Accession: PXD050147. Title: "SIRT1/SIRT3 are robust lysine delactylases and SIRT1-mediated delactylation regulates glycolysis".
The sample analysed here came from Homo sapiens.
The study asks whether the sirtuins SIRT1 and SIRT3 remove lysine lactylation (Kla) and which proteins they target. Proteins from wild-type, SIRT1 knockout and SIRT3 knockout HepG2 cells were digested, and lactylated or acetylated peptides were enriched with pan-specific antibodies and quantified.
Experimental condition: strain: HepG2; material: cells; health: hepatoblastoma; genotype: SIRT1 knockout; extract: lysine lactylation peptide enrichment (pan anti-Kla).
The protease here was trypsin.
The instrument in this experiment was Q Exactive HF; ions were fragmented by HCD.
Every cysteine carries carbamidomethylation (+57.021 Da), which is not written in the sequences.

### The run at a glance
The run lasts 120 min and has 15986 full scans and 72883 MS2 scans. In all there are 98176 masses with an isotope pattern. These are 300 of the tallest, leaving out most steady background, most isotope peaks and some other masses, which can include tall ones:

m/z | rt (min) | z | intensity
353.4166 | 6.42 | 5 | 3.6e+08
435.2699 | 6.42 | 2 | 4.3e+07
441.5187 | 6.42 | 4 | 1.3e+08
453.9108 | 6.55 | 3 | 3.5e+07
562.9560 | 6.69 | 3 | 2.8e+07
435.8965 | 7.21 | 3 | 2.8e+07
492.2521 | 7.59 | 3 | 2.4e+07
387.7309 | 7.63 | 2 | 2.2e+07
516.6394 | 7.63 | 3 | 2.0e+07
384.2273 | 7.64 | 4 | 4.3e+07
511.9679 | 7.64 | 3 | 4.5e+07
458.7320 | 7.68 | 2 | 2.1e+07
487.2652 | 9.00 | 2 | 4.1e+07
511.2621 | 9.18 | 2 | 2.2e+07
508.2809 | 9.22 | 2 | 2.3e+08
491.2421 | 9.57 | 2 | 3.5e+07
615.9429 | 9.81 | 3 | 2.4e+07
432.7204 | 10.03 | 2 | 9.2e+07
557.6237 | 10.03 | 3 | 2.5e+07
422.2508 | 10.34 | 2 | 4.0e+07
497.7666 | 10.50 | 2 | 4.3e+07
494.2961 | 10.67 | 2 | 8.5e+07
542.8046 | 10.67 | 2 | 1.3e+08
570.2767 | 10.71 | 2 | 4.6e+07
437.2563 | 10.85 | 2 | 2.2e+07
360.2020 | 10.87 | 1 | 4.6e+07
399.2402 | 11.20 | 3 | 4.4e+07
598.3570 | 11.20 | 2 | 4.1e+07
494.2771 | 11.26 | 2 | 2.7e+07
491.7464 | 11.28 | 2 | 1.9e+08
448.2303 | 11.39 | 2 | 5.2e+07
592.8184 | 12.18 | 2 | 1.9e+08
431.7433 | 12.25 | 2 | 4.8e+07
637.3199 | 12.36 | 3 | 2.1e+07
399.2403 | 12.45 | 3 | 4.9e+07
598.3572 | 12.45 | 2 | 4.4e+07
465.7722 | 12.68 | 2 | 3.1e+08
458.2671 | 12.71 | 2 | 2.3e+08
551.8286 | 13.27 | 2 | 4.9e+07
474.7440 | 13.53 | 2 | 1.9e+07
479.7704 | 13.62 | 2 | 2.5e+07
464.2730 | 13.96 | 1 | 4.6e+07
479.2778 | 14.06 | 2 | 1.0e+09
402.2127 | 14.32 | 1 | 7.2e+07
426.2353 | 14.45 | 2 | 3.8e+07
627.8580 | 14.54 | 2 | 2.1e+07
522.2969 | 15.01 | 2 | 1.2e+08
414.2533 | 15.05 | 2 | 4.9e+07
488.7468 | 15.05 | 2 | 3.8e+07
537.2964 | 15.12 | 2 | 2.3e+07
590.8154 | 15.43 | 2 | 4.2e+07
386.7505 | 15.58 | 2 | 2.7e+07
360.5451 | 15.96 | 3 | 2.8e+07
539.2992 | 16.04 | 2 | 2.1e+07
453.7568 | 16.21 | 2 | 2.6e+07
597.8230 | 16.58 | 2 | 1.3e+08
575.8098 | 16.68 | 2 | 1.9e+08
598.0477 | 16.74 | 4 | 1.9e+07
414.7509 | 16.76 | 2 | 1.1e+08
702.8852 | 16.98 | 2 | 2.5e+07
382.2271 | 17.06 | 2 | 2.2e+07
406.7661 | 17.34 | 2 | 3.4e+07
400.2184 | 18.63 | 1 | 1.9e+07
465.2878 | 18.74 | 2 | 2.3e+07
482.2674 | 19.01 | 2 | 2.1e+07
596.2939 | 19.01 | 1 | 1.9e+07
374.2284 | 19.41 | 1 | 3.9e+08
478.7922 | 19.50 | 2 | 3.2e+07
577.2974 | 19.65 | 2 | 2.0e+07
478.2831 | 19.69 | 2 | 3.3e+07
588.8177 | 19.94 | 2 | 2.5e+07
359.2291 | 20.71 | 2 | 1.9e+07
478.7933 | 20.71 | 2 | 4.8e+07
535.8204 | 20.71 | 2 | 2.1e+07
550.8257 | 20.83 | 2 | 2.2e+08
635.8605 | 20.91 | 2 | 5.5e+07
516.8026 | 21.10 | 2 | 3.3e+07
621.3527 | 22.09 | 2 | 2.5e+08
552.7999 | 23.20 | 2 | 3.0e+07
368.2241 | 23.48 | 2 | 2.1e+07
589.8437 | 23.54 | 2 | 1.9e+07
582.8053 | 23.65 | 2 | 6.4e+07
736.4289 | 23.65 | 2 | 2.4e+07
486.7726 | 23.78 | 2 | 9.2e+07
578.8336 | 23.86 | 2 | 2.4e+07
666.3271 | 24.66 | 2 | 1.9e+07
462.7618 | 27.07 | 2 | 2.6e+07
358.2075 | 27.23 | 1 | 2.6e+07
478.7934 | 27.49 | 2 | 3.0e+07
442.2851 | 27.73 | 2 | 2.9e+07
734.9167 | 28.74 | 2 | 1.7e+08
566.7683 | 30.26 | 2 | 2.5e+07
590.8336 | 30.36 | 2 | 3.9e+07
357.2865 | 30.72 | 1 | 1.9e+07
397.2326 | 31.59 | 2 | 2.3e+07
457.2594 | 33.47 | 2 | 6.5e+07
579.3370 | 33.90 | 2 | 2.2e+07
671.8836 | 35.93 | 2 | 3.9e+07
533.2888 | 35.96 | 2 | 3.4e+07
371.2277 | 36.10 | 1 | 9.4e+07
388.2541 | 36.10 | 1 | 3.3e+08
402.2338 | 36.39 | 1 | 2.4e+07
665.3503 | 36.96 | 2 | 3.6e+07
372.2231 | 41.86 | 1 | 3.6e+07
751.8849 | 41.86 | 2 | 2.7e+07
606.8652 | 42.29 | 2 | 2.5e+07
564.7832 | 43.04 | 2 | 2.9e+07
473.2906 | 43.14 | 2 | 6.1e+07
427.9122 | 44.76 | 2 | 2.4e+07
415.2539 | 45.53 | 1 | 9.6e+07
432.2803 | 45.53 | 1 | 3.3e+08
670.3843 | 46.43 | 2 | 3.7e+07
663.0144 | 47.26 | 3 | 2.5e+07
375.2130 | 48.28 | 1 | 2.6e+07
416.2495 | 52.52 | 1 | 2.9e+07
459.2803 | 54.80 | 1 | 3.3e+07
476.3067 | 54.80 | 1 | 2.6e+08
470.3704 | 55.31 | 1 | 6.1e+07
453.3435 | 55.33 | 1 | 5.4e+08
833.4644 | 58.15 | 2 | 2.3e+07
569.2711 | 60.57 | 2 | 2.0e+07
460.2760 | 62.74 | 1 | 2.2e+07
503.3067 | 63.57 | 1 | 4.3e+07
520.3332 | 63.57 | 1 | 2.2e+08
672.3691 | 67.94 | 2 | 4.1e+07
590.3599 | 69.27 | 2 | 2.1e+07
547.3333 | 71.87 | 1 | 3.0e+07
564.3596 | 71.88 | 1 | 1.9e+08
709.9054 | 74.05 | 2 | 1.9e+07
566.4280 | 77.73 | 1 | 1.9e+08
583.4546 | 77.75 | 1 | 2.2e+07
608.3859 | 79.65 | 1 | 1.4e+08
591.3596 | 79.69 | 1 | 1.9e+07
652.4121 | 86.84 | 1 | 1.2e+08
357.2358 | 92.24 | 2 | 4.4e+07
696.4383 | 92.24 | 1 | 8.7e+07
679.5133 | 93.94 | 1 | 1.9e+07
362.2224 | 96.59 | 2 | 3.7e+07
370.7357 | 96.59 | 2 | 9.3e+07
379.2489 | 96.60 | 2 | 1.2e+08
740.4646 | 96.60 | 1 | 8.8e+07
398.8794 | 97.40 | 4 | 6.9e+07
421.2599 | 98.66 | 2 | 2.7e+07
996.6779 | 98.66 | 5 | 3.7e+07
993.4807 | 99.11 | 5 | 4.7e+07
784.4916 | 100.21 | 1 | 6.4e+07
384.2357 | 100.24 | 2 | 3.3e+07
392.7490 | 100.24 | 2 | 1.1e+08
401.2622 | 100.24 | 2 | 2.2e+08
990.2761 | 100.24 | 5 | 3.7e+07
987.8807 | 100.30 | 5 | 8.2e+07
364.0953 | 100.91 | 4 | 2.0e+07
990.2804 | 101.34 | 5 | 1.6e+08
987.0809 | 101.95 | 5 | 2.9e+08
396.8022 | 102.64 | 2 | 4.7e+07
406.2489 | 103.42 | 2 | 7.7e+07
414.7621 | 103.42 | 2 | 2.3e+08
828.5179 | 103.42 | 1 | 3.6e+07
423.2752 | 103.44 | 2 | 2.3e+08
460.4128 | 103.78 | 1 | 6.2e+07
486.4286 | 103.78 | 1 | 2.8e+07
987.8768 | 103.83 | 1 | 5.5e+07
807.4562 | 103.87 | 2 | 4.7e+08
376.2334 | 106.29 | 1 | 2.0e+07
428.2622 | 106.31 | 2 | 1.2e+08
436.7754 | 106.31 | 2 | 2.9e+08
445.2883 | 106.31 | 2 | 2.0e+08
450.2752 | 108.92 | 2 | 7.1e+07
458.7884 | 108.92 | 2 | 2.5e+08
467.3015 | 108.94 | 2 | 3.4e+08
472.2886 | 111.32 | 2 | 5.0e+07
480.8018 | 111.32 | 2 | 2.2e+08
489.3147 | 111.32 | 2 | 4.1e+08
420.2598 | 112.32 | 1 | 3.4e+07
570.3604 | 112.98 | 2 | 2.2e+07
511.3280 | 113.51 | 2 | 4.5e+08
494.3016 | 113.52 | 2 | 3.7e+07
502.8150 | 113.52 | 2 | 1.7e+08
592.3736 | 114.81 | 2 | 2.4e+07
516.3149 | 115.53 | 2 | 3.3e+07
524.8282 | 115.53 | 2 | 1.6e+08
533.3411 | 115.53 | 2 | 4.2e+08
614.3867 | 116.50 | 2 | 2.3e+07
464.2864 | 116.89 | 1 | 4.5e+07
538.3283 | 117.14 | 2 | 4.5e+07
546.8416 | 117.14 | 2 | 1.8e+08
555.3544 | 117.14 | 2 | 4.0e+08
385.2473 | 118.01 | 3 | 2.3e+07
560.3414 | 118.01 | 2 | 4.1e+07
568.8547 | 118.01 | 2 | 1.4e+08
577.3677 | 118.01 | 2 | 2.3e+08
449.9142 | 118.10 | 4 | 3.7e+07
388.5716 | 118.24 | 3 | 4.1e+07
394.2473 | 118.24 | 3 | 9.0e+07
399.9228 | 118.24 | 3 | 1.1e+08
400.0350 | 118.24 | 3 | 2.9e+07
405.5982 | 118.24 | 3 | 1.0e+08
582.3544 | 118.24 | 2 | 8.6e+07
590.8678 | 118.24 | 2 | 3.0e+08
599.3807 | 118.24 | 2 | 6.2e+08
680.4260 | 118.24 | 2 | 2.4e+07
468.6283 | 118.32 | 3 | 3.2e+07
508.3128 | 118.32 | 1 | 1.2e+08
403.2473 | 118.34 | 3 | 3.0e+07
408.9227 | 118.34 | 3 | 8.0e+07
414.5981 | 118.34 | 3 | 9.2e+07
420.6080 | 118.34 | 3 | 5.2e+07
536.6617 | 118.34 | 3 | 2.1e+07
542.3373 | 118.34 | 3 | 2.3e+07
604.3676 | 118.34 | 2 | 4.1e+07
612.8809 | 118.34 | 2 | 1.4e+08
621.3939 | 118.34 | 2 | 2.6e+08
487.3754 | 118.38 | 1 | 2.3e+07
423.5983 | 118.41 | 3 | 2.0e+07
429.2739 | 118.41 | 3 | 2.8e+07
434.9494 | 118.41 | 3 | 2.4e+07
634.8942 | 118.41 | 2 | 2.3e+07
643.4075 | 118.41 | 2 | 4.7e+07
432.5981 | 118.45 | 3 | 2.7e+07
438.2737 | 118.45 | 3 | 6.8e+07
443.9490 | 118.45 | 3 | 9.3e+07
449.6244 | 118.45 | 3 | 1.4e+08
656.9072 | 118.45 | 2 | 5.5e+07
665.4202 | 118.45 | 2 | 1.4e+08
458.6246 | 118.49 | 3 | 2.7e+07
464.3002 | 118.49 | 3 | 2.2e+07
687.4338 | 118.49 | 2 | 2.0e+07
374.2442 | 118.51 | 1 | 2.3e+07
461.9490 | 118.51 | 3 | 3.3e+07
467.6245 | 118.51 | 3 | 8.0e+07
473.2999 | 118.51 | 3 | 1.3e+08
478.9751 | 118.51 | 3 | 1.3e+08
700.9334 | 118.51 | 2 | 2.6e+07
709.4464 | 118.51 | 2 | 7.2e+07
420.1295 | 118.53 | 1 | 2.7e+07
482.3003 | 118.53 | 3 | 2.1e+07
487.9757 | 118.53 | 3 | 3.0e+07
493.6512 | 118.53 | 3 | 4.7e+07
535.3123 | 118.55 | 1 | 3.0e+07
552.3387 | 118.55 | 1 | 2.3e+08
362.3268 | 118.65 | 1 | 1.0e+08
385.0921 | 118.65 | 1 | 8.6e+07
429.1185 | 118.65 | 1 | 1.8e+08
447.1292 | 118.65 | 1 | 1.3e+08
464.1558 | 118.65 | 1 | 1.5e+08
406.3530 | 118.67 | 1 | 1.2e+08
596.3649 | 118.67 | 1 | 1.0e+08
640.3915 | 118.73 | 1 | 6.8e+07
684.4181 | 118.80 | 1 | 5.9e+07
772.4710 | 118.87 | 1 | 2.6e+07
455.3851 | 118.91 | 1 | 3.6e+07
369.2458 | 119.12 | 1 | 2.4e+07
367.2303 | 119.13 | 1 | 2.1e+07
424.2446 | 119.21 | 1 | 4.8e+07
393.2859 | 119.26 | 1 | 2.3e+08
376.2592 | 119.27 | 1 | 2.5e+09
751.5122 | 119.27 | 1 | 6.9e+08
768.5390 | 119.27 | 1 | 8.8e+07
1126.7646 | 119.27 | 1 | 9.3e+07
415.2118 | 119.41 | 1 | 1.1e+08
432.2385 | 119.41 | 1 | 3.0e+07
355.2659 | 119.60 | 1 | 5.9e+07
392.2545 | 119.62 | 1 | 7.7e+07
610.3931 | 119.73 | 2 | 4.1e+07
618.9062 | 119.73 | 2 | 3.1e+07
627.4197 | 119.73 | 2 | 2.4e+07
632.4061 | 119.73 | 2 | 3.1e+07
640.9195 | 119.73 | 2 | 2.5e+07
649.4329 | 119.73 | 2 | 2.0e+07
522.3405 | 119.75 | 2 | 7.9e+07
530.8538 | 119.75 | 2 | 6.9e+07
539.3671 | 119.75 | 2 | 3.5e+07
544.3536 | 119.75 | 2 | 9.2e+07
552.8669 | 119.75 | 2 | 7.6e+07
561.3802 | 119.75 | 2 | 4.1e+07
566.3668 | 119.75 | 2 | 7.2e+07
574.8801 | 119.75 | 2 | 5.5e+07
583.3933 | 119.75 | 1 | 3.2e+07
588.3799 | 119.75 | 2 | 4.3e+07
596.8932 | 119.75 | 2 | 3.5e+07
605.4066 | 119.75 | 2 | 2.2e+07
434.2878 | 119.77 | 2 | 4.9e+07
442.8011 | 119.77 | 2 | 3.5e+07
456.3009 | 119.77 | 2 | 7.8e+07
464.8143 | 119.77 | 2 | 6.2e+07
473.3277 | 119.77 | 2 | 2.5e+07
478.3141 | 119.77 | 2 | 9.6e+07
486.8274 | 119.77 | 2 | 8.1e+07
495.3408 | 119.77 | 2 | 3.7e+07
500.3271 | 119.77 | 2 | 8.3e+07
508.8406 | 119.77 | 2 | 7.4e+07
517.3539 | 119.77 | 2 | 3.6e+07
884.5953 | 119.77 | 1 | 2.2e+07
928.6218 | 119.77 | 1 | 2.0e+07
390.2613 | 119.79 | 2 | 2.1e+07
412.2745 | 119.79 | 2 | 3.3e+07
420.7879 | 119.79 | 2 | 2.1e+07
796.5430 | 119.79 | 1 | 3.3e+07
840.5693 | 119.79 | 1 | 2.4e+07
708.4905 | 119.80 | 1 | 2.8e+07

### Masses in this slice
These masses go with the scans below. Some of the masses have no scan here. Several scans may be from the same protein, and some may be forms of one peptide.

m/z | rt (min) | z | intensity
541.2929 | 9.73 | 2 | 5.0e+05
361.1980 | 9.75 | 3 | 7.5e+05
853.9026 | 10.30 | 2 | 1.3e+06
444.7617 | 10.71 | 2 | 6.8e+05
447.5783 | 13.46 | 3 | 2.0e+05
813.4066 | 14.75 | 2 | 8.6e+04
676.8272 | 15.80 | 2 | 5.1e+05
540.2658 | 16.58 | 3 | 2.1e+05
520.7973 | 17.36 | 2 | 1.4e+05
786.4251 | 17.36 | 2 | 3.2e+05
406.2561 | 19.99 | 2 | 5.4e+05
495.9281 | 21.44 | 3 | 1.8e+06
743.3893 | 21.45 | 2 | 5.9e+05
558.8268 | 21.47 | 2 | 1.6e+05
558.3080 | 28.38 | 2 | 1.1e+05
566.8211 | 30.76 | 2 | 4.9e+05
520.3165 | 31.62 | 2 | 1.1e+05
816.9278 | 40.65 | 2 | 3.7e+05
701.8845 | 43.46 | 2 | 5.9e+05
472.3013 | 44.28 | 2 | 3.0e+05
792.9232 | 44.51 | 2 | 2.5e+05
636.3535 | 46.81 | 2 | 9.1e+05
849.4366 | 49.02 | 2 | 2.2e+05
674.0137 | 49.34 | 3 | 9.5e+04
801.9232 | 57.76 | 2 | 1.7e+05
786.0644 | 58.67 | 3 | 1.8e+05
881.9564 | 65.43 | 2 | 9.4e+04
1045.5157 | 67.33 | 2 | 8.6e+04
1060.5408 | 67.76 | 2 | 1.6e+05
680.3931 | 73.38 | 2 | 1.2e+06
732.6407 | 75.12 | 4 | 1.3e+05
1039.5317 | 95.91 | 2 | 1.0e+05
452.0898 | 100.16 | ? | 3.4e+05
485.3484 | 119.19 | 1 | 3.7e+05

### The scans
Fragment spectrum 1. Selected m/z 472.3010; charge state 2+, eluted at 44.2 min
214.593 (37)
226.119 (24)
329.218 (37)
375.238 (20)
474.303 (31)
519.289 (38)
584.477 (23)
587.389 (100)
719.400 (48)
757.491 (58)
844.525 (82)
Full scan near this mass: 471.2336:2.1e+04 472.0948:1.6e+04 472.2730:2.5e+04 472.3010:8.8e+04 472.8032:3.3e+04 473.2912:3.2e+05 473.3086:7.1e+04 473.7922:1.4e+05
Peak annotations: 375.24 is y2 +K[+72.0211]R; 474.30 is y3 +V; 587.39 is y4 +L; 757.49 is y6 +GI; 844.53 is y7 +S; 226.12 is b3-18
Candidate peptides:
- VSGILVK[+72.0211]R: fairly high, 90%
From: Cleavage and polyadenylation specificity factor subunit 3 (CPSF3, Q9UKF6)

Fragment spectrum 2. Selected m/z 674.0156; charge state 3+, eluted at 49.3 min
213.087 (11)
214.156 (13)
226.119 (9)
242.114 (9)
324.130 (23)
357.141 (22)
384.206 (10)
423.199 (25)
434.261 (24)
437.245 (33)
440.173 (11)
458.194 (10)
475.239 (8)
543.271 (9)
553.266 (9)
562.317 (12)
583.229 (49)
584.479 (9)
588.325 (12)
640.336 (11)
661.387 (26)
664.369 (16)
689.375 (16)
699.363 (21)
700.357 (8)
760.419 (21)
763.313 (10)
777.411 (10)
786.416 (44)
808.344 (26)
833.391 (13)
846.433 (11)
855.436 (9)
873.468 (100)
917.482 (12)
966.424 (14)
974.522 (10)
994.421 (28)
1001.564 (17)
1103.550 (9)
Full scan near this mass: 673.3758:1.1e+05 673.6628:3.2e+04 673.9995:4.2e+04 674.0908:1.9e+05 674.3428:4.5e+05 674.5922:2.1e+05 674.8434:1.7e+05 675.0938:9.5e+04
Peak annotations: 475.24 is y3 +YHR; 588.33 is y4 +L; 689.38 is y5 +T; 974.52 is y8 +GDL; 846.43 is b7; 917.48 is b8 +A; 1103.55 is b10 +EG; 543.27 is b10-18^2
Candidate peptides:
- K[+72.0211]PKAEGYAEGDLTLYHR: very low, 30%
- KPK[+72.0211]AEGYAEGDLTLYHR: very low, 10%
From: pre-rRNA 2'-O-ribose RNA methyltransferase FTSJ3 (FTSJ3, Q8IY81), if the peptide is right

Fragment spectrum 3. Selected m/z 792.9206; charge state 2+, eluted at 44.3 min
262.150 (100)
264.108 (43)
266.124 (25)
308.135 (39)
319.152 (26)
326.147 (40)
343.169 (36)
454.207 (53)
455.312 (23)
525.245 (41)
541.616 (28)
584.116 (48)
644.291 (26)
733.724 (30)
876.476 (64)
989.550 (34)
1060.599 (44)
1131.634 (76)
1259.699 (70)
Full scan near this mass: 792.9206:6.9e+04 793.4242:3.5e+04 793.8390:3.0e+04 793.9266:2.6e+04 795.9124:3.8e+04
Peak annotations: 262.15 is y2 +SR; 876.48 is y7; 989.55 is y8 +I; 1060.60 is y9 +A; 1131.63 is y10 +A; 1259.70 is y11 +Q; 326.15 is b3 +STH; 454.21 is b4 +Q; 525.25 is b5 +A; 308.14 is b3-18; 266.12 is int HQ
Candidate peptides:
- STHQAAIVSK[+72.0211]IDSR: very low, 35%
From: Caldesmon (CALD1, Q05682), if the peptide is right

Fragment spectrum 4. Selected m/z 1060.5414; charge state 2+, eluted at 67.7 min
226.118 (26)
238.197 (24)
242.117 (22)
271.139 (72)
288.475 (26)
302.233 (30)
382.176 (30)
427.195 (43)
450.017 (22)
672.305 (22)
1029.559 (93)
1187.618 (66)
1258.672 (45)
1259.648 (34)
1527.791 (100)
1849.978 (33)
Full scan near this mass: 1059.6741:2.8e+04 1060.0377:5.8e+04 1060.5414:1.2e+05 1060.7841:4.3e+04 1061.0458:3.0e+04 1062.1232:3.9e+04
Peak annotations: 1029.56 is y9; 1187.62 is y11 +GT; 1258.67 is y12 +A; 1527.79 is y15 +PTA; 271.14 is b3 +GNV; 672.31 is b7-17
Candidate peptides:
- GNVFSSPTAAGTPNK[+72.0211]ETAGLK as its M+1 isotope: very low, 30%
- GNVFSSPTAAGTPNKETAGLK[+72.0211] as its M+1 isotope: very low, 10%
From: Caldesmon (CALD1, Q05682), if the peptide is right

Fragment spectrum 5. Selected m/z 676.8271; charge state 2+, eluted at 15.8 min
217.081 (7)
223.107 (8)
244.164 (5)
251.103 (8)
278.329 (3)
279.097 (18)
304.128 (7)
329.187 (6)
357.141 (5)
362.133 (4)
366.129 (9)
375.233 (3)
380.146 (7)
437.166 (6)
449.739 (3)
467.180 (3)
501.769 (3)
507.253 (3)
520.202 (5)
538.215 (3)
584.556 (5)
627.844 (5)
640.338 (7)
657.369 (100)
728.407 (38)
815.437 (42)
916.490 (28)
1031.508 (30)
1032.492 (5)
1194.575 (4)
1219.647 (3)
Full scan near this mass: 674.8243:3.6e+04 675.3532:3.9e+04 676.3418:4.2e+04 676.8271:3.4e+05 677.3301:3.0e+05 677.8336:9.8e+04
Peak annotations: 375.23 is y2 +K[+72.0211]R; 657.37 is y5 +PNA; 728.41 is y6 +A; 815.44 is y7 +S; 916.49 is y8 +T; 1031.51 is y9 +D; 1194.58 is y10 +Y; 437.17 is b4; 538.22 is b5 +T; 640.34 is y5-17; 449.74 is y8-18^2; 507.25 is y9-18^2; 304.13 is b3-18; 520.20 is b5-18; 217.08 is int DT; 223.11 is int SY-28; 251.10 is int SY; 279.10 is int YD; 362.13 is int YDT-18; 366.13 is int SYD; 380.15 is int YDT; 467.18 is int SYDT
Candidate peptides:
- ASYDTSAPNAK[+72.0211]R: fairly high, 90%
From: N(6)-adenosine-methyltransferase non-catalytic subunit METTL14 (METTL14, Q9HCE5)

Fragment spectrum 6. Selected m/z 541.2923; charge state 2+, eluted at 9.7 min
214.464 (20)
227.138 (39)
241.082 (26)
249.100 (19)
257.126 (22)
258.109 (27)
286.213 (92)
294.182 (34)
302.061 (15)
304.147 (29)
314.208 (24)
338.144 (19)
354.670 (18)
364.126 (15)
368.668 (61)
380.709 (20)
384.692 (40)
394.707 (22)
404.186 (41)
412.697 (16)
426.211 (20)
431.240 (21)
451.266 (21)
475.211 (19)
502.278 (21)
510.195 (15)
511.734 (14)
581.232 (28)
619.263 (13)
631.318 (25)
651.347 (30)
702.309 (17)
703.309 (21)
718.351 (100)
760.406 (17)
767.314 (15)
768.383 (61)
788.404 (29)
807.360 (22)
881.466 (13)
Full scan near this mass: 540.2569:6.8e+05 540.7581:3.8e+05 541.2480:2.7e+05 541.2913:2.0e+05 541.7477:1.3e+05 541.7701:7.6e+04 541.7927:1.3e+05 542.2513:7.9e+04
Peak annotations: 294.18 is y2 +FK; 431.24 is y3 +H; 502.28 is y4 +A; 631.32 is y5 +E; 768.38 is y6 +H; 384.69 is y6^2; 881.47 is y7 +L; 314.21 is b2 +K[+72.0211]L; 451.27 is b3 +H; 651.35 is b5 +EA; 788.40 is b6 +H; 394.71 is b6^2; 286.21 is a2; 760.41 is a6; 338.14 is int HEA
Candidate peptides:
- K[+72.0211]LHEAHFK: fairly high, 90%
From: Nucleolar and spindle-associated protein 1 (NUSAP1, Q9BXS6)

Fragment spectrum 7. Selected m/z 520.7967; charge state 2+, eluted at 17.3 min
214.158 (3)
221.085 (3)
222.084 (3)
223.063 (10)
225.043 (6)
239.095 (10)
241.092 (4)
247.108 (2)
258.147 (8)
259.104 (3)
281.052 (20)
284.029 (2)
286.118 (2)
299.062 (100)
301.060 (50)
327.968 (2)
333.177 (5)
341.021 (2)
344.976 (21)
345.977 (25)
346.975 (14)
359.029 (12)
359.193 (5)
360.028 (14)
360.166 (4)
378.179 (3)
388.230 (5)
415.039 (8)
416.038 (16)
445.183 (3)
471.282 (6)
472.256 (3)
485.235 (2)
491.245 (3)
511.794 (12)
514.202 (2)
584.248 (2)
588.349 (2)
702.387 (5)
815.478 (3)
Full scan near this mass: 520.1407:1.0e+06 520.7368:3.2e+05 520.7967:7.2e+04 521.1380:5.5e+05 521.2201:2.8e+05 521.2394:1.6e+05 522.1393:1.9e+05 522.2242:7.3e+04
Peak annotations: 388.23 is y4; 588.35 is y5 +K[+72.0211]; 702.39 is y6 +N; 815.48 is y7 +I; 511.79 is parent-18^2
Candidate peptides:
- QPINK[+72.0211]GGVR: low, 40%
From: Nucleolar and spindle-associated protein 1 (NUSAP1, Q9BXS6), if the peptide is right

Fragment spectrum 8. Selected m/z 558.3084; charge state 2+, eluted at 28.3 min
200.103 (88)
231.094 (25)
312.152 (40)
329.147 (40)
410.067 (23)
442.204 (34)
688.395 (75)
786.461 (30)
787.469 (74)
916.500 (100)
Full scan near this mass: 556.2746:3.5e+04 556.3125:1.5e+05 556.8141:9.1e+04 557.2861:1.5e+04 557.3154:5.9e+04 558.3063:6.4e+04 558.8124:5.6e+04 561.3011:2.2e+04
Peak annotations: 688.40 is y5; 787.47 is y6 +V; 916.50 is y7 +E; 200.10 is b2 +AQ; 329.15 is b3 +E
Candidate peptides:
- AQEVAELK[+72.0211]R: very low, 35%
From: pre-rRNA 2'-O-ribose RNA methyltransferase FTSJ3 (FTSJ3, Q8IY81), if the peptide is right

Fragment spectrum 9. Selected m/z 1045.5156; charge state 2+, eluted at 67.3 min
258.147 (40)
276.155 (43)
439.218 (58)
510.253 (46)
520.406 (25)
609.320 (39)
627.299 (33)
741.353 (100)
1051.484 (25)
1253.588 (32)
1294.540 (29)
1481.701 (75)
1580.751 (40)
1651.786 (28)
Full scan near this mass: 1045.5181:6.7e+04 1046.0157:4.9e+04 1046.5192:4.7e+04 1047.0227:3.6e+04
Peak annotations: 276.16 is y2 +EK; 439.22 is y3 +Y; 510.25 is y4 +A; 609.32 is y5 +V; 1253.59 is b10; 627.30 is b10^2; 1481.70 is b12 +LD; 741.35 is b12^2; 1580.75 is b13 +V; 1651.79 is b14 +A; 258.15 is y2-18
Candidate peptides:
- RPPK[+72.0211]AWNESDLDVAYEK: very low, 25%
From: RelA-associated inhibitor (PPP1R13L, Q8WUF5), if the peptide is right

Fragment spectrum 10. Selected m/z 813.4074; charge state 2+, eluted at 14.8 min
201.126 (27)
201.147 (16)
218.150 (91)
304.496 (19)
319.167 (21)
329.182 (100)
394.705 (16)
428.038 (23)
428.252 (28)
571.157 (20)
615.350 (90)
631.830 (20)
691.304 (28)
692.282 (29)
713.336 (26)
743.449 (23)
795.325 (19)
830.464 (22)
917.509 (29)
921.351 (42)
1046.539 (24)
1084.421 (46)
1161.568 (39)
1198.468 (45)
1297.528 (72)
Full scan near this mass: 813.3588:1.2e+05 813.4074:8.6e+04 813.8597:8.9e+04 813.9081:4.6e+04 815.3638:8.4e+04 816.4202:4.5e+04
Peak annotations: 615.35 is y5; 743.45 is y6 +K; 830.46 is y7 +S; 917.51 is y8 +S; 1046.54 is y9 +E; 1161.57 is y10 +D; 713.34 is y12^2 +YT; 201.13 is b2 +SL; 691.30 is b6-18
Candidate peptides:
- SLYTDESSKPGK[+72.0211]NK: medium, 80%
From: Nucleolar and spindle-associated protein 1 (NUSAP1, Q9BXS6), if the peptide is right

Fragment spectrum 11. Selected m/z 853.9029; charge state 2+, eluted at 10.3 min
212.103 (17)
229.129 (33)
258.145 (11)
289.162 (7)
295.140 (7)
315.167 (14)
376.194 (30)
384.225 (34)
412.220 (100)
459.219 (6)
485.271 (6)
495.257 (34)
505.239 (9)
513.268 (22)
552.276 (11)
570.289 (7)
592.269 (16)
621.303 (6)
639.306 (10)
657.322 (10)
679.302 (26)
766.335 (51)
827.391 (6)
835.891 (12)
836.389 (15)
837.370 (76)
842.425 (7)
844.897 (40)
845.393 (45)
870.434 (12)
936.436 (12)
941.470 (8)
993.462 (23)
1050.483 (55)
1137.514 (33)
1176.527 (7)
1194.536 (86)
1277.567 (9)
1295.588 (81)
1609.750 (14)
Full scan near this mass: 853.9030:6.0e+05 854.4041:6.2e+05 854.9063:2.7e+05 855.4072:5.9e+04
Peak annotations: 289.16 is y2 +NR; 376.19 is y3 +S; 505.24 is y4 +E; 592.27 is y5 +S; 679.30 is y6 +S; 766.34 is y7 +S; 837.37 is y8 +A; 936.44 is y9 +V; 993.46 is y10 +G; 1050.48 is y11 +G; 1137.51 is y12 +S; 1194.54 is y13 +G; 1295.59 is y14 +T; 1609.75 is y17 +GGK[+72.0211]; 212.10 is b3 +PGG; 412.22 is b4 +K[+72.0211]; 513.27 is b5 +T; 570.29 is b6 +G; 657.32 is b7 +S; 870.43 is b10 +GGV; 941.47 is b11 +A; 1176.53 is y13-18; 1277.57 is y14-18; 495.26 is b5-18; 552.28 is b6-18; 639.31 is b7-18; 384.23 is a4; 485.27 is a5; 844.90 is parent-18^2; 845.39 is parent-17^2; 258.15 is int GK[+72.0211]; 315.17 is int GGK[+72.0211]
Candidate peptides:
- PGGK[+72.0211]TGSGGVASSSESNR: fairly high, 90%
From: Splicing factor 3A subunit 2 (SF3A2, Q15428)

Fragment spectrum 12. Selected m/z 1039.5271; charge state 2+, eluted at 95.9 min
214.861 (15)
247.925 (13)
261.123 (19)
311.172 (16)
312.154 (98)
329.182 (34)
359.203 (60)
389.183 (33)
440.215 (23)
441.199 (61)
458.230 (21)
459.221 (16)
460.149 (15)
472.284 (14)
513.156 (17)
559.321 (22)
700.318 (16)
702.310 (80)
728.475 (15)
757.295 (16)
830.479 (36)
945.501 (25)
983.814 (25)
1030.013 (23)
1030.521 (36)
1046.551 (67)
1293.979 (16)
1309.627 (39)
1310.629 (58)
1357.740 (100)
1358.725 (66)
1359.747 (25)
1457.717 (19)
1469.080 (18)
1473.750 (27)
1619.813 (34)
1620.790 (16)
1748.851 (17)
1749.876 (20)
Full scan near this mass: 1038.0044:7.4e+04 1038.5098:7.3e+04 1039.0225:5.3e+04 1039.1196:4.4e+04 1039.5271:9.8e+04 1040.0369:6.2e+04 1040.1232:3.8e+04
Peak annotations: 359.20 is y3 +PSR; 472.28 is y4 +L; 559.32 is y5 +S; 830.48 is y8 +ASL; 945.50 is y9 +D; 1046.55 is y10 +T; 1357.74 is y13 +PTI; 1619.81 is y15 +FD; 1748.85 is y16 +E; 329.18 is b2 +QK[+72.0211]; 458.23 is b3 +E; 311.17 is b2-18; 312.15 is b2-17; 440.22 is b3-18; 441.20 is b3-17; 702.31 is b5-18; 1030.01 is parent-18^2; 1030.52 is parent-17^2
Candidate peptides:
- QK[+72.0211]EFDPTITDASLSLPSR as its M+1 isotope: fairly high, 90%
From: Caldesmon (CALD1, Q05682)

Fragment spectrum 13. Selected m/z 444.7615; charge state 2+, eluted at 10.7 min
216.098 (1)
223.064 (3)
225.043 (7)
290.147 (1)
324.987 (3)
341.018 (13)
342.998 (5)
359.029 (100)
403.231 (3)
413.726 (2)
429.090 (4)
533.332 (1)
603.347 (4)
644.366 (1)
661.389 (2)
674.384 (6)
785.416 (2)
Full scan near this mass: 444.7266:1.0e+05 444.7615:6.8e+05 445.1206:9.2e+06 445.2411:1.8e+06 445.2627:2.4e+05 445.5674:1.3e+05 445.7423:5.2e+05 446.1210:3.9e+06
Peak annotations: 533.33 is y4; 661.39 is y5 +Q; 644.37 is y5-17
Candidate peptides:
- GAVQK[+72.0211]VSK: very low, 25%
- GAVQKVSK[+72.0211]: very low, 15%
From: Cleavage and polyadenylation specificity factor subunit 3 (CPSF3, Q9UKF6), if the peptide is right

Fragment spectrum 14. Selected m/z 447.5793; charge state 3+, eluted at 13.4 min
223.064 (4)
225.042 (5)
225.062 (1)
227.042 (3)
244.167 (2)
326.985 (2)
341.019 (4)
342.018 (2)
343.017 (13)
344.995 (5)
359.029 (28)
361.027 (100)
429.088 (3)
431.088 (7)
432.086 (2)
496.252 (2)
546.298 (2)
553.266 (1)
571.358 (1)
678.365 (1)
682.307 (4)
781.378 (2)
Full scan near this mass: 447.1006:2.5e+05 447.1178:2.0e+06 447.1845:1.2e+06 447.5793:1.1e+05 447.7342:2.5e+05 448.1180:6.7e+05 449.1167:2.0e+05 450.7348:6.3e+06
Peak annotations: 244.17 is y2 +PK; 546.30 is y6; 496.25 is b4; 678.37 is b6-18
Candidate peptides:
- K[+72.0211]SAHVTVSGGTPK: low, 40%
From: Nucleolar and spindle-associated protein 1 (NUSAP1, Q9BXS6), if the peptide is right

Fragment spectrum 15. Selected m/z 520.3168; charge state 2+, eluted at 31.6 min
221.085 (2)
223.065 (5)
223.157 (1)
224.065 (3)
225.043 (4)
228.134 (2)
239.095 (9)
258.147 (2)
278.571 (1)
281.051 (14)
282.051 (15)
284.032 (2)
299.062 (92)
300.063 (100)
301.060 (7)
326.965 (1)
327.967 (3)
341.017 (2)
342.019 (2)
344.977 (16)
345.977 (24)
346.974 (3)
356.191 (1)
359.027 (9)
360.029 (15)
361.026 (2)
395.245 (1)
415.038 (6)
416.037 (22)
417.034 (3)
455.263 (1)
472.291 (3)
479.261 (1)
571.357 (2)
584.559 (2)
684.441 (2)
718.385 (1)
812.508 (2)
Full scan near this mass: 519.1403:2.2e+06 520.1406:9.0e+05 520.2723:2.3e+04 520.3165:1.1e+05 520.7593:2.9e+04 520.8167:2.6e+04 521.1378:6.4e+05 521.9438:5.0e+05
Peak annotations: 472.29 is y3 +PK[+72.0211]R; 571.36 is y4 +V; 684.44 is y5 +L; 812.51 is y6 +Q; 228.13 is b2 +VQ; 356.19 is b3 +Q; 455.26 is y3-17
Candidate peptides:
- VQQLVPK[+72.0211]R: very low, 35%
From: Alpha-actinin-4 (ACTN4, O43707), if the peptide is right

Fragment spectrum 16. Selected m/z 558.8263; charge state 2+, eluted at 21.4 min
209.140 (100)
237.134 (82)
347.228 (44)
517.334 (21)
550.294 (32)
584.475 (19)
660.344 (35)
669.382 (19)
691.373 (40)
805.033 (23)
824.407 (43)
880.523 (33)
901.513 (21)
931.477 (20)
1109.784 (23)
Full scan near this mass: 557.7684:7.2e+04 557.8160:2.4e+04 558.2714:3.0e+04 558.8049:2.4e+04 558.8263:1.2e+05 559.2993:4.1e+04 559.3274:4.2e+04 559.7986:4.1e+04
Peak annotations: 347.23 is y2 +K[+72.0211]K; 517.33 is y4 +VA; 880.52 is y7 +TYV; 237.13 is b2 +HV; 209.14 is a2
Candidate peptides:
- HVTYVVAK[+72.0211]K: very low, 35%
From: pre-rRNA 2'-O-ribose RNA methyltransferase FTSJ3 (FTSJ3, Q8IY81), if the peptide is right

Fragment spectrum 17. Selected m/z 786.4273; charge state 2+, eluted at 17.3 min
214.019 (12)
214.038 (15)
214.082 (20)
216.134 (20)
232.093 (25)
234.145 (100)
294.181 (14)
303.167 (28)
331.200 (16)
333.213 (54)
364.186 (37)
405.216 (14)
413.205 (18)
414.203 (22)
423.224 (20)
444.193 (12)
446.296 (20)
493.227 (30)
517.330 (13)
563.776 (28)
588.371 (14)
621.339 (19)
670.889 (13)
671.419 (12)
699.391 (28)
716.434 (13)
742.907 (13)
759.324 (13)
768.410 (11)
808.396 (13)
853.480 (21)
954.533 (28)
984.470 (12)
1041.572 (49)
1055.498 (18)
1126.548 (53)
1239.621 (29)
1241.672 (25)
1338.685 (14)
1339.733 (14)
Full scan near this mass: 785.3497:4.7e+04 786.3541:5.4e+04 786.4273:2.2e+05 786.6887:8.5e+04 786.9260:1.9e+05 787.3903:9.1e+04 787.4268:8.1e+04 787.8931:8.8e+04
Peak annotations: 234.15 is y2 +SK; 333.21 is y3 +V; 446.30 is y4 +I; 517.33 is y5 +A; 588.37 is y6 +A; 716.43 is y7 +Q; 853.48 is y8 +H; 954.53 is y9 +T; 1041.57 is y10 +S; 1241.67 is y11 +K[+72.0211]; 621.34 is y11^2; 670.89 is y12^2 +V; 699.39 is y13^2 +G; 742.91 is y14^2 +S; 232.09 is b3 +SSG; 984.47 is b9; 1055.50 is b10 +A; 1126.55 is b11 +A; 563.78 is b11^2; 1239.62 is b12 +I; 1338.69 is b13 +V; 216.13 is y2-18; 214.08 is b3-18
Candidate peptides:
- SSGVK[+72.0211]STHQAAIVSK: medium, 75%
From: Caldesmon (CALD1, Q05682), if the peptide is right

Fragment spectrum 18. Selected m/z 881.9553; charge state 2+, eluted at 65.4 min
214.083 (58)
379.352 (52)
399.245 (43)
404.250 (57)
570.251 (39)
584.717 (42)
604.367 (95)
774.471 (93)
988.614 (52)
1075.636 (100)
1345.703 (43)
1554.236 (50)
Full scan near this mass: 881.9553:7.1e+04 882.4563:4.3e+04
Peak annotations: 404.25 is y4; 604.37 is y5 +K[+72.0211]; 774.47 is y7 +GL; 1075.64 is y10 +STL
Candidate peptides:
- SCGPASQSTLGLK[+72.0211]GSLK: low, 40%
From: Nucleolar and spindle-associated protein 1 (NUSAP1, Q9BXS6), if the peptide is right

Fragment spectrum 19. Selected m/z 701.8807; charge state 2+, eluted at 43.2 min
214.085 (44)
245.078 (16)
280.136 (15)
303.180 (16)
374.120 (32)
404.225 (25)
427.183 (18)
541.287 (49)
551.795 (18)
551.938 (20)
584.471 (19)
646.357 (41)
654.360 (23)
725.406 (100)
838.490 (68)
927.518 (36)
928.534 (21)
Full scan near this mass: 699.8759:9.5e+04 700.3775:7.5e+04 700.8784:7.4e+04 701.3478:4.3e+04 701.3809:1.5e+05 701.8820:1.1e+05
Peak annotations: 303.18 is y2 +QR; 404.23 is y3 +T; 541.29 is y4 +H; 654.36 is y5 +L; 725.41 is y6 +A; 838.49 is y7 +I
Candidate peptides:
- FSEK[+72.0211]IALHTQR as its M+1 isotope: fairly high, 90%
From: CREB-regulated transcription coactivator 3 (CRTC3, Q6UUV7)

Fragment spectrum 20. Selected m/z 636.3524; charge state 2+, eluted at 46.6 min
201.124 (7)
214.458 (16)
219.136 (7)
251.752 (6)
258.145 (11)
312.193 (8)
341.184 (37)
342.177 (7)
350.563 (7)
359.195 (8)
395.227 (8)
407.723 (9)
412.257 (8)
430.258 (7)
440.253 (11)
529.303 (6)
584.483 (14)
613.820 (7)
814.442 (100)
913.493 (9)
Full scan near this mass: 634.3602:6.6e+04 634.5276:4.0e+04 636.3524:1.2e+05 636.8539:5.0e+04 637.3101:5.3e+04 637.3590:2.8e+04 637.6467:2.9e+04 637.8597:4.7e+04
Peak annotations: 529.30 is y4; 814.44 is y7 +PTS; 407.72 is y7^2; 913.49 is y8 +V; 258.15 is b3 +SGL; 359.20 is b4 +T; 341.18 is b4-18; 440.25 is b5-18; 201.12 is int TV
Candidate peptides:
- SGLTVPTSPK[+72.0211]GR: very low, 35%
From: Programmed cell death protein 4 (PDCD4, Q53EL6), if the peptide is right

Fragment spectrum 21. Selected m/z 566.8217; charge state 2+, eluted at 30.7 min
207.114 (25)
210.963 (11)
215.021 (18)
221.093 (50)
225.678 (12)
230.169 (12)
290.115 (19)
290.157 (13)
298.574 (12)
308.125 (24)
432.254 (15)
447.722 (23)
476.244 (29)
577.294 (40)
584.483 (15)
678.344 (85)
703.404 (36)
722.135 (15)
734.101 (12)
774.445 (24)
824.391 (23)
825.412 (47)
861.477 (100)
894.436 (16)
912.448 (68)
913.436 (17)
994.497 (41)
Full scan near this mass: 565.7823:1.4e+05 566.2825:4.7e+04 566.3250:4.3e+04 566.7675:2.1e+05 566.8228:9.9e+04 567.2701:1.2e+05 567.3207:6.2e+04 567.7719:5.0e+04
Peak annotations: 432.25 is y4; 703.40 is y6 +AK[+72.0211]; 774.45 is y7 +A; 861.48 is y8 +S
Candidate peptides:
- SAISAAK[+72.0211]TGVR: low, 40%
From: Nucleolar and spindle-associated protein 1 (NUSAP1, Q9BXS6), if the peptide is right

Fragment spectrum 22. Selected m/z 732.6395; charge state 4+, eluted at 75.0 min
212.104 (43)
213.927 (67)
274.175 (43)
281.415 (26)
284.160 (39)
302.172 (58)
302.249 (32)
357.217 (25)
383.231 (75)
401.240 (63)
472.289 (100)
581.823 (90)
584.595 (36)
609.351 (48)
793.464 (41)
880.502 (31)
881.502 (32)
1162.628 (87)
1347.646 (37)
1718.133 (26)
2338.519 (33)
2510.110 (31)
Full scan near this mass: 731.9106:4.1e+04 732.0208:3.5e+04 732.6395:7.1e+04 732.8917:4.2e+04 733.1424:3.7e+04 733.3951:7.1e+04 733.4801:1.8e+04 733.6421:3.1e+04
Peak annotations: 472.29 is y4; 609.35 is y5 +H; 793.46 is y7 +AL; 880.50 is y8 +S; 1162.63 is y11 +PNA; 581.82 is y11^2; 302.17 is b2 +K[+72.0211]T; 401.24 is b3 +V; 284.16 is b2-18; 383.23 is b3-18; 274.18 is a2; 212.10 is int PN; 881.50 is y8 M+1
Candidate peptides:
- K[+72.0211]TVLSSSLNNHPQTSVPNASALHPSLR: low, 40%
From: CREB-regulated transcription coactivator 3 (CRTC3, Q6UUV7), if the peptide is right

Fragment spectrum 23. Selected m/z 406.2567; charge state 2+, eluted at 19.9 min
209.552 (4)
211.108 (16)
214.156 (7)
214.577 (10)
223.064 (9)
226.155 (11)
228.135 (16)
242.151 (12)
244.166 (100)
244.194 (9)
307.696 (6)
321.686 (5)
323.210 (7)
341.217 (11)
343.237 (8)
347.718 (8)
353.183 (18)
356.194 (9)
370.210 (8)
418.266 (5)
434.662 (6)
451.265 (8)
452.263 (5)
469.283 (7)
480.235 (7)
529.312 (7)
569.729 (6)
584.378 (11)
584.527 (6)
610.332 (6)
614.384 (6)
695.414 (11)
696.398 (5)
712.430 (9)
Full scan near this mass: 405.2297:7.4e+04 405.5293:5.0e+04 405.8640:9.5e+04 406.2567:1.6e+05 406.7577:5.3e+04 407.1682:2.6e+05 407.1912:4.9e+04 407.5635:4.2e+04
Peak annotations: 244.17 is y2 +PK; 343.24 is y3 +V; 584.38 is y5 +QL; 712.43 is y6 +Q; 228.14 is b2 +VQ; 356.19 is b3 +Q; 469.28 is b4 +L; 226.16 is y2-18; 695.41 is y6-17; 211.11 is b2-17; 451.27 is b4-18; 214.16 is int QL-28; 242.15 is int QL; 341.22 is int QLV; 370.21 is int QQL
Candidate peptides:
- VQQLVPK: fairly high, 95%
From: Alpha-actinin-4 (ACTN4, O43707)

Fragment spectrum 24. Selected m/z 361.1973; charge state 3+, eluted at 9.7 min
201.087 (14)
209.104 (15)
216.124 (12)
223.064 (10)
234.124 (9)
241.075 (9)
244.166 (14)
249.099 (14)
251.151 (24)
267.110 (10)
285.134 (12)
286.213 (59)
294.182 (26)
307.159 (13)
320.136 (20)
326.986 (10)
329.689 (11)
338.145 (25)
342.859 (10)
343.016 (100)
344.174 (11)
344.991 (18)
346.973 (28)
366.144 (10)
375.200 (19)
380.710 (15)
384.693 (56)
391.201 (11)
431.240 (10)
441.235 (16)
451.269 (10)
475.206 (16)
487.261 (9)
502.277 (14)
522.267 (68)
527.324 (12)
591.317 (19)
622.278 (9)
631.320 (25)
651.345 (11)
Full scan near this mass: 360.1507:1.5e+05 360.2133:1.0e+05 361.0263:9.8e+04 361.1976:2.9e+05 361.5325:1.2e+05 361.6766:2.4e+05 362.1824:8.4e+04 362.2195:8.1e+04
The same neutral mass as scan 6, at another charge and at about the same time. Shared peaks include scan 6's b3, b5, y2, y3, y4, y5 and y6^2.
Peak annotations: 294.18 is y2 +FK; 431.24 is y3 +H; 216.12 is y3^2; 502.28 is y4 +A; 631.32 is y5 +E; 384.69 is y6^2 +H; 441.24 is y7^2 +L; 451.27 is b3 +K[+72.0211]LH; 651.35 is b5 +EA; 307.16 is y5-18^2; 286.21 is a2; 320.14 is int HEA-18; 338.15 is int HEA; 475.21 is int HEAH
Candidate peptides:
- K[+72.0211]LHEAHFK: fairly high, 90%
From: Nucleolar and spindle-associated protein 1 (NUSAP1, Q9BXS6)

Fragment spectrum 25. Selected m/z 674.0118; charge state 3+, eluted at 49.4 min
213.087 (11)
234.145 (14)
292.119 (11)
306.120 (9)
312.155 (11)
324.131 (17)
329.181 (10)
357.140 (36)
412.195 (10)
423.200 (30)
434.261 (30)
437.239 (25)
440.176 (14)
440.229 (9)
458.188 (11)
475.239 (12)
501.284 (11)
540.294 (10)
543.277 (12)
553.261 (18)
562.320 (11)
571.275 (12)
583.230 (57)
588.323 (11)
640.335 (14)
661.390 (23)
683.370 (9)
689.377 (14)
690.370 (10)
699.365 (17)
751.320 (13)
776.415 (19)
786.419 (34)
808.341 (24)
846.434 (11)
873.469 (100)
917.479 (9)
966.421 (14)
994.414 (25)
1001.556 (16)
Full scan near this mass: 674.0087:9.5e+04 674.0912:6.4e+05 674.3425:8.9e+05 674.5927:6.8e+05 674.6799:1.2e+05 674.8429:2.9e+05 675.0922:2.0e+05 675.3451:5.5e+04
Peak annotations: 475.24 is y3 +YHR; 588.32 is y4 +L; 689.38 is y5 +T; 683.37 is b6; 846.43 is b7 +Y; 917.48 is b8 +A
Candidate peptides:
- K[+72.0211]PKAEGYAEGDLTLYHR: very low, 30%
- KPK[+72.0211]AEGYAEGDLTLYHR: very low, 10%
From: pre-rRNA 2'-O-ribose RNA methyltransferase FTSJ3 (FTSJ3, Q8IY81), if the peptide is right

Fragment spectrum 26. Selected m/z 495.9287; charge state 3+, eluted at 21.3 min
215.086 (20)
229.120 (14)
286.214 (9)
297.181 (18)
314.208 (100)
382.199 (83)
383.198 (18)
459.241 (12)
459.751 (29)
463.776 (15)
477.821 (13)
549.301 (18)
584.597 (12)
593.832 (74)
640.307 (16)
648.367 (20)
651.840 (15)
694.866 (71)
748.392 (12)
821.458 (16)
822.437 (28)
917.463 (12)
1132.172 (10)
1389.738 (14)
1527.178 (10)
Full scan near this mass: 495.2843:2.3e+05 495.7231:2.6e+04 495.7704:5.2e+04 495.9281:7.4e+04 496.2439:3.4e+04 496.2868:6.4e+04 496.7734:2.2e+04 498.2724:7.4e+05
Peak annotations: 549.30 is y4; 648.37 is y5 +V; 382.20 is y6^2 +D; 917.46 is y8 +PG; 459.24 is y8^2; 593.83 is y10^2 +LR; 694.87 is y12^2 +SD; 229.12 is int DL
Candidate peptides:
- PSDLRPGDVSSK[+72.0211]R: fairly high, 90%
From: Caldesmon (CALD1, Q05682)

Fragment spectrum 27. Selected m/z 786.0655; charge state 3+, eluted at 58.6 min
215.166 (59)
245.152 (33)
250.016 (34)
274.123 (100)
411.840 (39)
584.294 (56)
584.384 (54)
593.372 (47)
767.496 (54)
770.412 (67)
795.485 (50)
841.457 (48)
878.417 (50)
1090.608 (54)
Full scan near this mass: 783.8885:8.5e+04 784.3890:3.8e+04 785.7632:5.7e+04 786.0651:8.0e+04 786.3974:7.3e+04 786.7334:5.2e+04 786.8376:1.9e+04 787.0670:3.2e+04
Peak annotations: 770.41 is y6; 841.46 is y7 +A; 878.42 is y15^2; 274.12 is b2 +LC
Candidate peptides:
- LCLTLHNNEGSYLAHTQGK[+72.0211]K: very low, 35%
From: Splicing factor 3A subunit 2 (SF3A2, Q15428), if the peptide is right

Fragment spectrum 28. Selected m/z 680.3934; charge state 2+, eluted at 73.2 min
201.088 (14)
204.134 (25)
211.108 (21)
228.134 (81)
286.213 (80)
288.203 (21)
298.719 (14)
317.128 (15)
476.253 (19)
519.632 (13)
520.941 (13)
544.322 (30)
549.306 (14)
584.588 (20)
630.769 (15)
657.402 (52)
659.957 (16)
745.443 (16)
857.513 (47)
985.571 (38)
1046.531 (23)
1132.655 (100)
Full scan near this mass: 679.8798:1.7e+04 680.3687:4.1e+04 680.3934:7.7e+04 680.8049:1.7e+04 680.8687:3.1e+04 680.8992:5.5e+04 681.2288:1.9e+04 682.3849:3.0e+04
Peak annotations: 288.20 is y2 +LR; 544.32 is y4 +QQ; 657.40 is y5 +L; 857.51 is y6 +K[+72.0211]; 985.57 is y7 +Q; 1132.66 is y8 +F; 228.13 is b2 +VQ; 211.11 is b2-17; 476.25 is int FQK[+72.0211]
Candidate peptides:
- VQFQK[+72.0211]LQQLR: medium, 75%
From: CREB-regulated transcription coactivator 3 (CRTC3, Q6UUV7), if the peptide is right

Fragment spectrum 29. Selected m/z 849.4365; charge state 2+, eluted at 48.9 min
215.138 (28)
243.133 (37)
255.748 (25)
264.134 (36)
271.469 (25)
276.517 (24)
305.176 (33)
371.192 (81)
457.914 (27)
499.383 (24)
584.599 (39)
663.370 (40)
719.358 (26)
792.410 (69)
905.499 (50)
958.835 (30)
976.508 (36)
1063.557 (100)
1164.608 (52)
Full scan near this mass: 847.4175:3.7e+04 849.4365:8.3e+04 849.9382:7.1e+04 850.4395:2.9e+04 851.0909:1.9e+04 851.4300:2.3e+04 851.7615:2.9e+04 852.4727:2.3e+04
Peak annotations: 305.18 is y3 +SAK; 663.37 is y6 +GTK[+72.0211]; 792.41 is y7 +E; 905.50 is y8 +I; 1063.56 is y10 +SA; 1164.61 is y11 +T; 243.13 is b2 +LE; 371.19 is b3 +Q; 719.36 is y13-18^2; 215.14 is a2
Candidate peptides:
- LEQYTSAIEGTK[+72.0211]SAK: fairly high, 85%
From: Caldesmon (CALD1, Q05682)

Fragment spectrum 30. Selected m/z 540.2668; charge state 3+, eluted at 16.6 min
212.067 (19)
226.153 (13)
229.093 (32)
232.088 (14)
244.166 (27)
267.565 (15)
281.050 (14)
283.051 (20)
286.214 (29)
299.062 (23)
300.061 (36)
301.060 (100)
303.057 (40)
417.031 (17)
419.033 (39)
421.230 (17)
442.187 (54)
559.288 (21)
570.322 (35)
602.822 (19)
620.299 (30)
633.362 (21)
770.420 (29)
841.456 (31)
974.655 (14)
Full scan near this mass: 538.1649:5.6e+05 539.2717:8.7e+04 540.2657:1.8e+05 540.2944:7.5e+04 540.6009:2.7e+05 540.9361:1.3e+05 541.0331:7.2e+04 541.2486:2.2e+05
Peak annotations: 633.36 is y5; 770.42 is y6 +H; 841.46 is y7 +A; 421.23 is y7^2; 602.82 is y10^2 +SYL; 229.09 is b2 +NN; 212.07 is b2-17
Candidate peptides:
- NNEGSYLAHTQGK[+72.0211]K: low, 40%
From: Splicing factor 3A subunit 2 (SF3A2, Q15428), if the peptide is right

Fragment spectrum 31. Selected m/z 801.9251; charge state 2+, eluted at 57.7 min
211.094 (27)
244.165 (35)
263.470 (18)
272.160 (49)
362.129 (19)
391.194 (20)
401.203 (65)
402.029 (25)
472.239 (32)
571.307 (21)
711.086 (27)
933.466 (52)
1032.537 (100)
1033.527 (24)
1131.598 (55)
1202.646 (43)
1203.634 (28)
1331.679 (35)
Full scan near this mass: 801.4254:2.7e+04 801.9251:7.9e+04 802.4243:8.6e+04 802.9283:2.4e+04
Peak annotations: 391.19 is y3 +SER; 933.47 is y8; 1032.54 is y9 +V; 1131.60 is y10 +V; 1202.65 is y11 +A; 1331.68 is y12 +E; 272.16 is b2 +K[+72.0211]A; 401.20 is b3 +E; 472.24 is b4 +A; 571.31 is b5 +V; 244.17 is a2
Candidate peptides:
- K[+72.0211]AEAVVNTVDISER: low, 40%
From: pre-rRNA 2'-O-ribose RNA methyltransferase FTSJ3 (FTSJ3, Q8IY81), if the peptide is right

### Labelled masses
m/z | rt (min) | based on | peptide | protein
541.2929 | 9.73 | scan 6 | K[+72.0211]LHEAHFK | NUSAP1
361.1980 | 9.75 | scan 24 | K[+72.0211]LHEAHFK | NUSAP1
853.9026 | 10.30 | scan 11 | PGGK[+72.0211]TGSGGVASSSESNR | SF3A2
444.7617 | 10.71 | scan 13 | GAVQK[+72.0211]VSK (only a guess) | CPSF3, if the peptide is right
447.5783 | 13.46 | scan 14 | K[+72.0211]SAHVTVSGGTPK (only a guess) | NUSAP1, if the peptide is right
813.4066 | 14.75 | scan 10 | SLYTDESSKPGK[+72.0211]NK (uncertain) | NUSAP1, if the peptide is right
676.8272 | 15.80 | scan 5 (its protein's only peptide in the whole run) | ASYDTSAPNAK[+72.0211]R | METTL14 (rests on one peptide)
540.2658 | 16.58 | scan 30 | NNEGSYLAHTQGK[+72.0211]K (only a guess) | SF3A2, if the peptide is right
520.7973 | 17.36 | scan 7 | QPINK[+72.0211]GGVR (only a guess) | NUSAP1, if the peptide is right
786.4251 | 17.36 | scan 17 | SSGVK[+72.0211]STHQAAIVSK (uncertain) | CALD1, if the peptide is right
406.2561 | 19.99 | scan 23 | VQQLVPK | ACTN4
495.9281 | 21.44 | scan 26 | PSDLRPGDVSSK[+72.0211]R | CALD1
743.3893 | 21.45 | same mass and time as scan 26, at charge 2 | PSDLRPGDVSSK[+72.0211]R | CALD1
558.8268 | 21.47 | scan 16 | HVTYVVAK[+72.0211]K (only a guess) | FTSJ3, if the peptide is right
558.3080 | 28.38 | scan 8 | AQEVAELK[+72.0211]R (only a guess) | FTSJ3, if the peptide is right
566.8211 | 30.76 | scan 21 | SAISAAK[+72.0211]TGVR (only a guess) | NUSAP1, if the peptide is right
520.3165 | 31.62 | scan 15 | VQQLVPK[+72.0211]R (only a guess) | ACTN4, if the peptide is right
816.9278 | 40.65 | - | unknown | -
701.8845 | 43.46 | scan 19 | FSEK[+72.0211]IALHTQR as its M+1 isotope | CRTC3
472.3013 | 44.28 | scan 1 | VSGILVK[+72.0211]R | CPSF3
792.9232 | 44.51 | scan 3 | STHQAAIVSK[+72.0211]IDSR (only a guess) | CALD1, if the peptide is right
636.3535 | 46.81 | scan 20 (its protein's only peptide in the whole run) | SGLTVPTSPK[+72.0211]GR (only a guess) | PDCD4, if the peptide is right (rests on one peptide)
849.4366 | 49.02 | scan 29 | LEQYTSAIEGTK[+72.0211]SAK | CALD1
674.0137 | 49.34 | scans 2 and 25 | K[+72.0211]PKAEGYAEGDLTLYHR (only a guess) | FTSJ3, if the peptide is right
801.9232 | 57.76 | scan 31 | K[+72.0211]AEAVVNTVDISER (only a guess) | FTSJ3, if the peptide is right
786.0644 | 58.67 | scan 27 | LCLTLHNNEGSYLAHTQGK[+72.0211]K (only a guess) | SF3A2, if the peptide is right
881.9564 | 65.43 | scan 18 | SCGPASQSTLGLK[+72.0211]GSLK (only a guess) | NUSAP1, if the peptide is right
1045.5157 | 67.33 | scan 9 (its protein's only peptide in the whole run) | RPPK[+72.0211]AWNESDLDVAYEK (only a guess) | PPP1R13L, if the peptide is right (rests on one peptide)
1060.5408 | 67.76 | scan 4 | GNVFSSPTAAGTPNK[+72.0211]ETAGLK as its M+1 isotope (only a guess) | CALD1, if the peptide is right
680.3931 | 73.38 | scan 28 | VQFQK[+72.0211]LQQLR (uncertain) | CRTC3, if the peptide is right
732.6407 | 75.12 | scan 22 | K[+72.0211]TVLSSSLNNHPQTSVPNASALHPSLR (only a guess) | CRTC3, if the peptide is right
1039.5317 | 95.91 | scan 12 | QK[+72.0211]EFDPTITDASLSLPSR as its M+1 isotope | CALD1
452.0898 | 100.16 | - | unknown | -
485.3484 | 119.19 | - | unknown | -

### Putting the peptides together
- Scans 12, 26 and 29: 3 peptides of Caldesmon (CALD1, Q05682). These scans cover residues 118-135, 679-693 and 764-776 of its 793 residues. Scans 3, 4 and 17 may belong here too.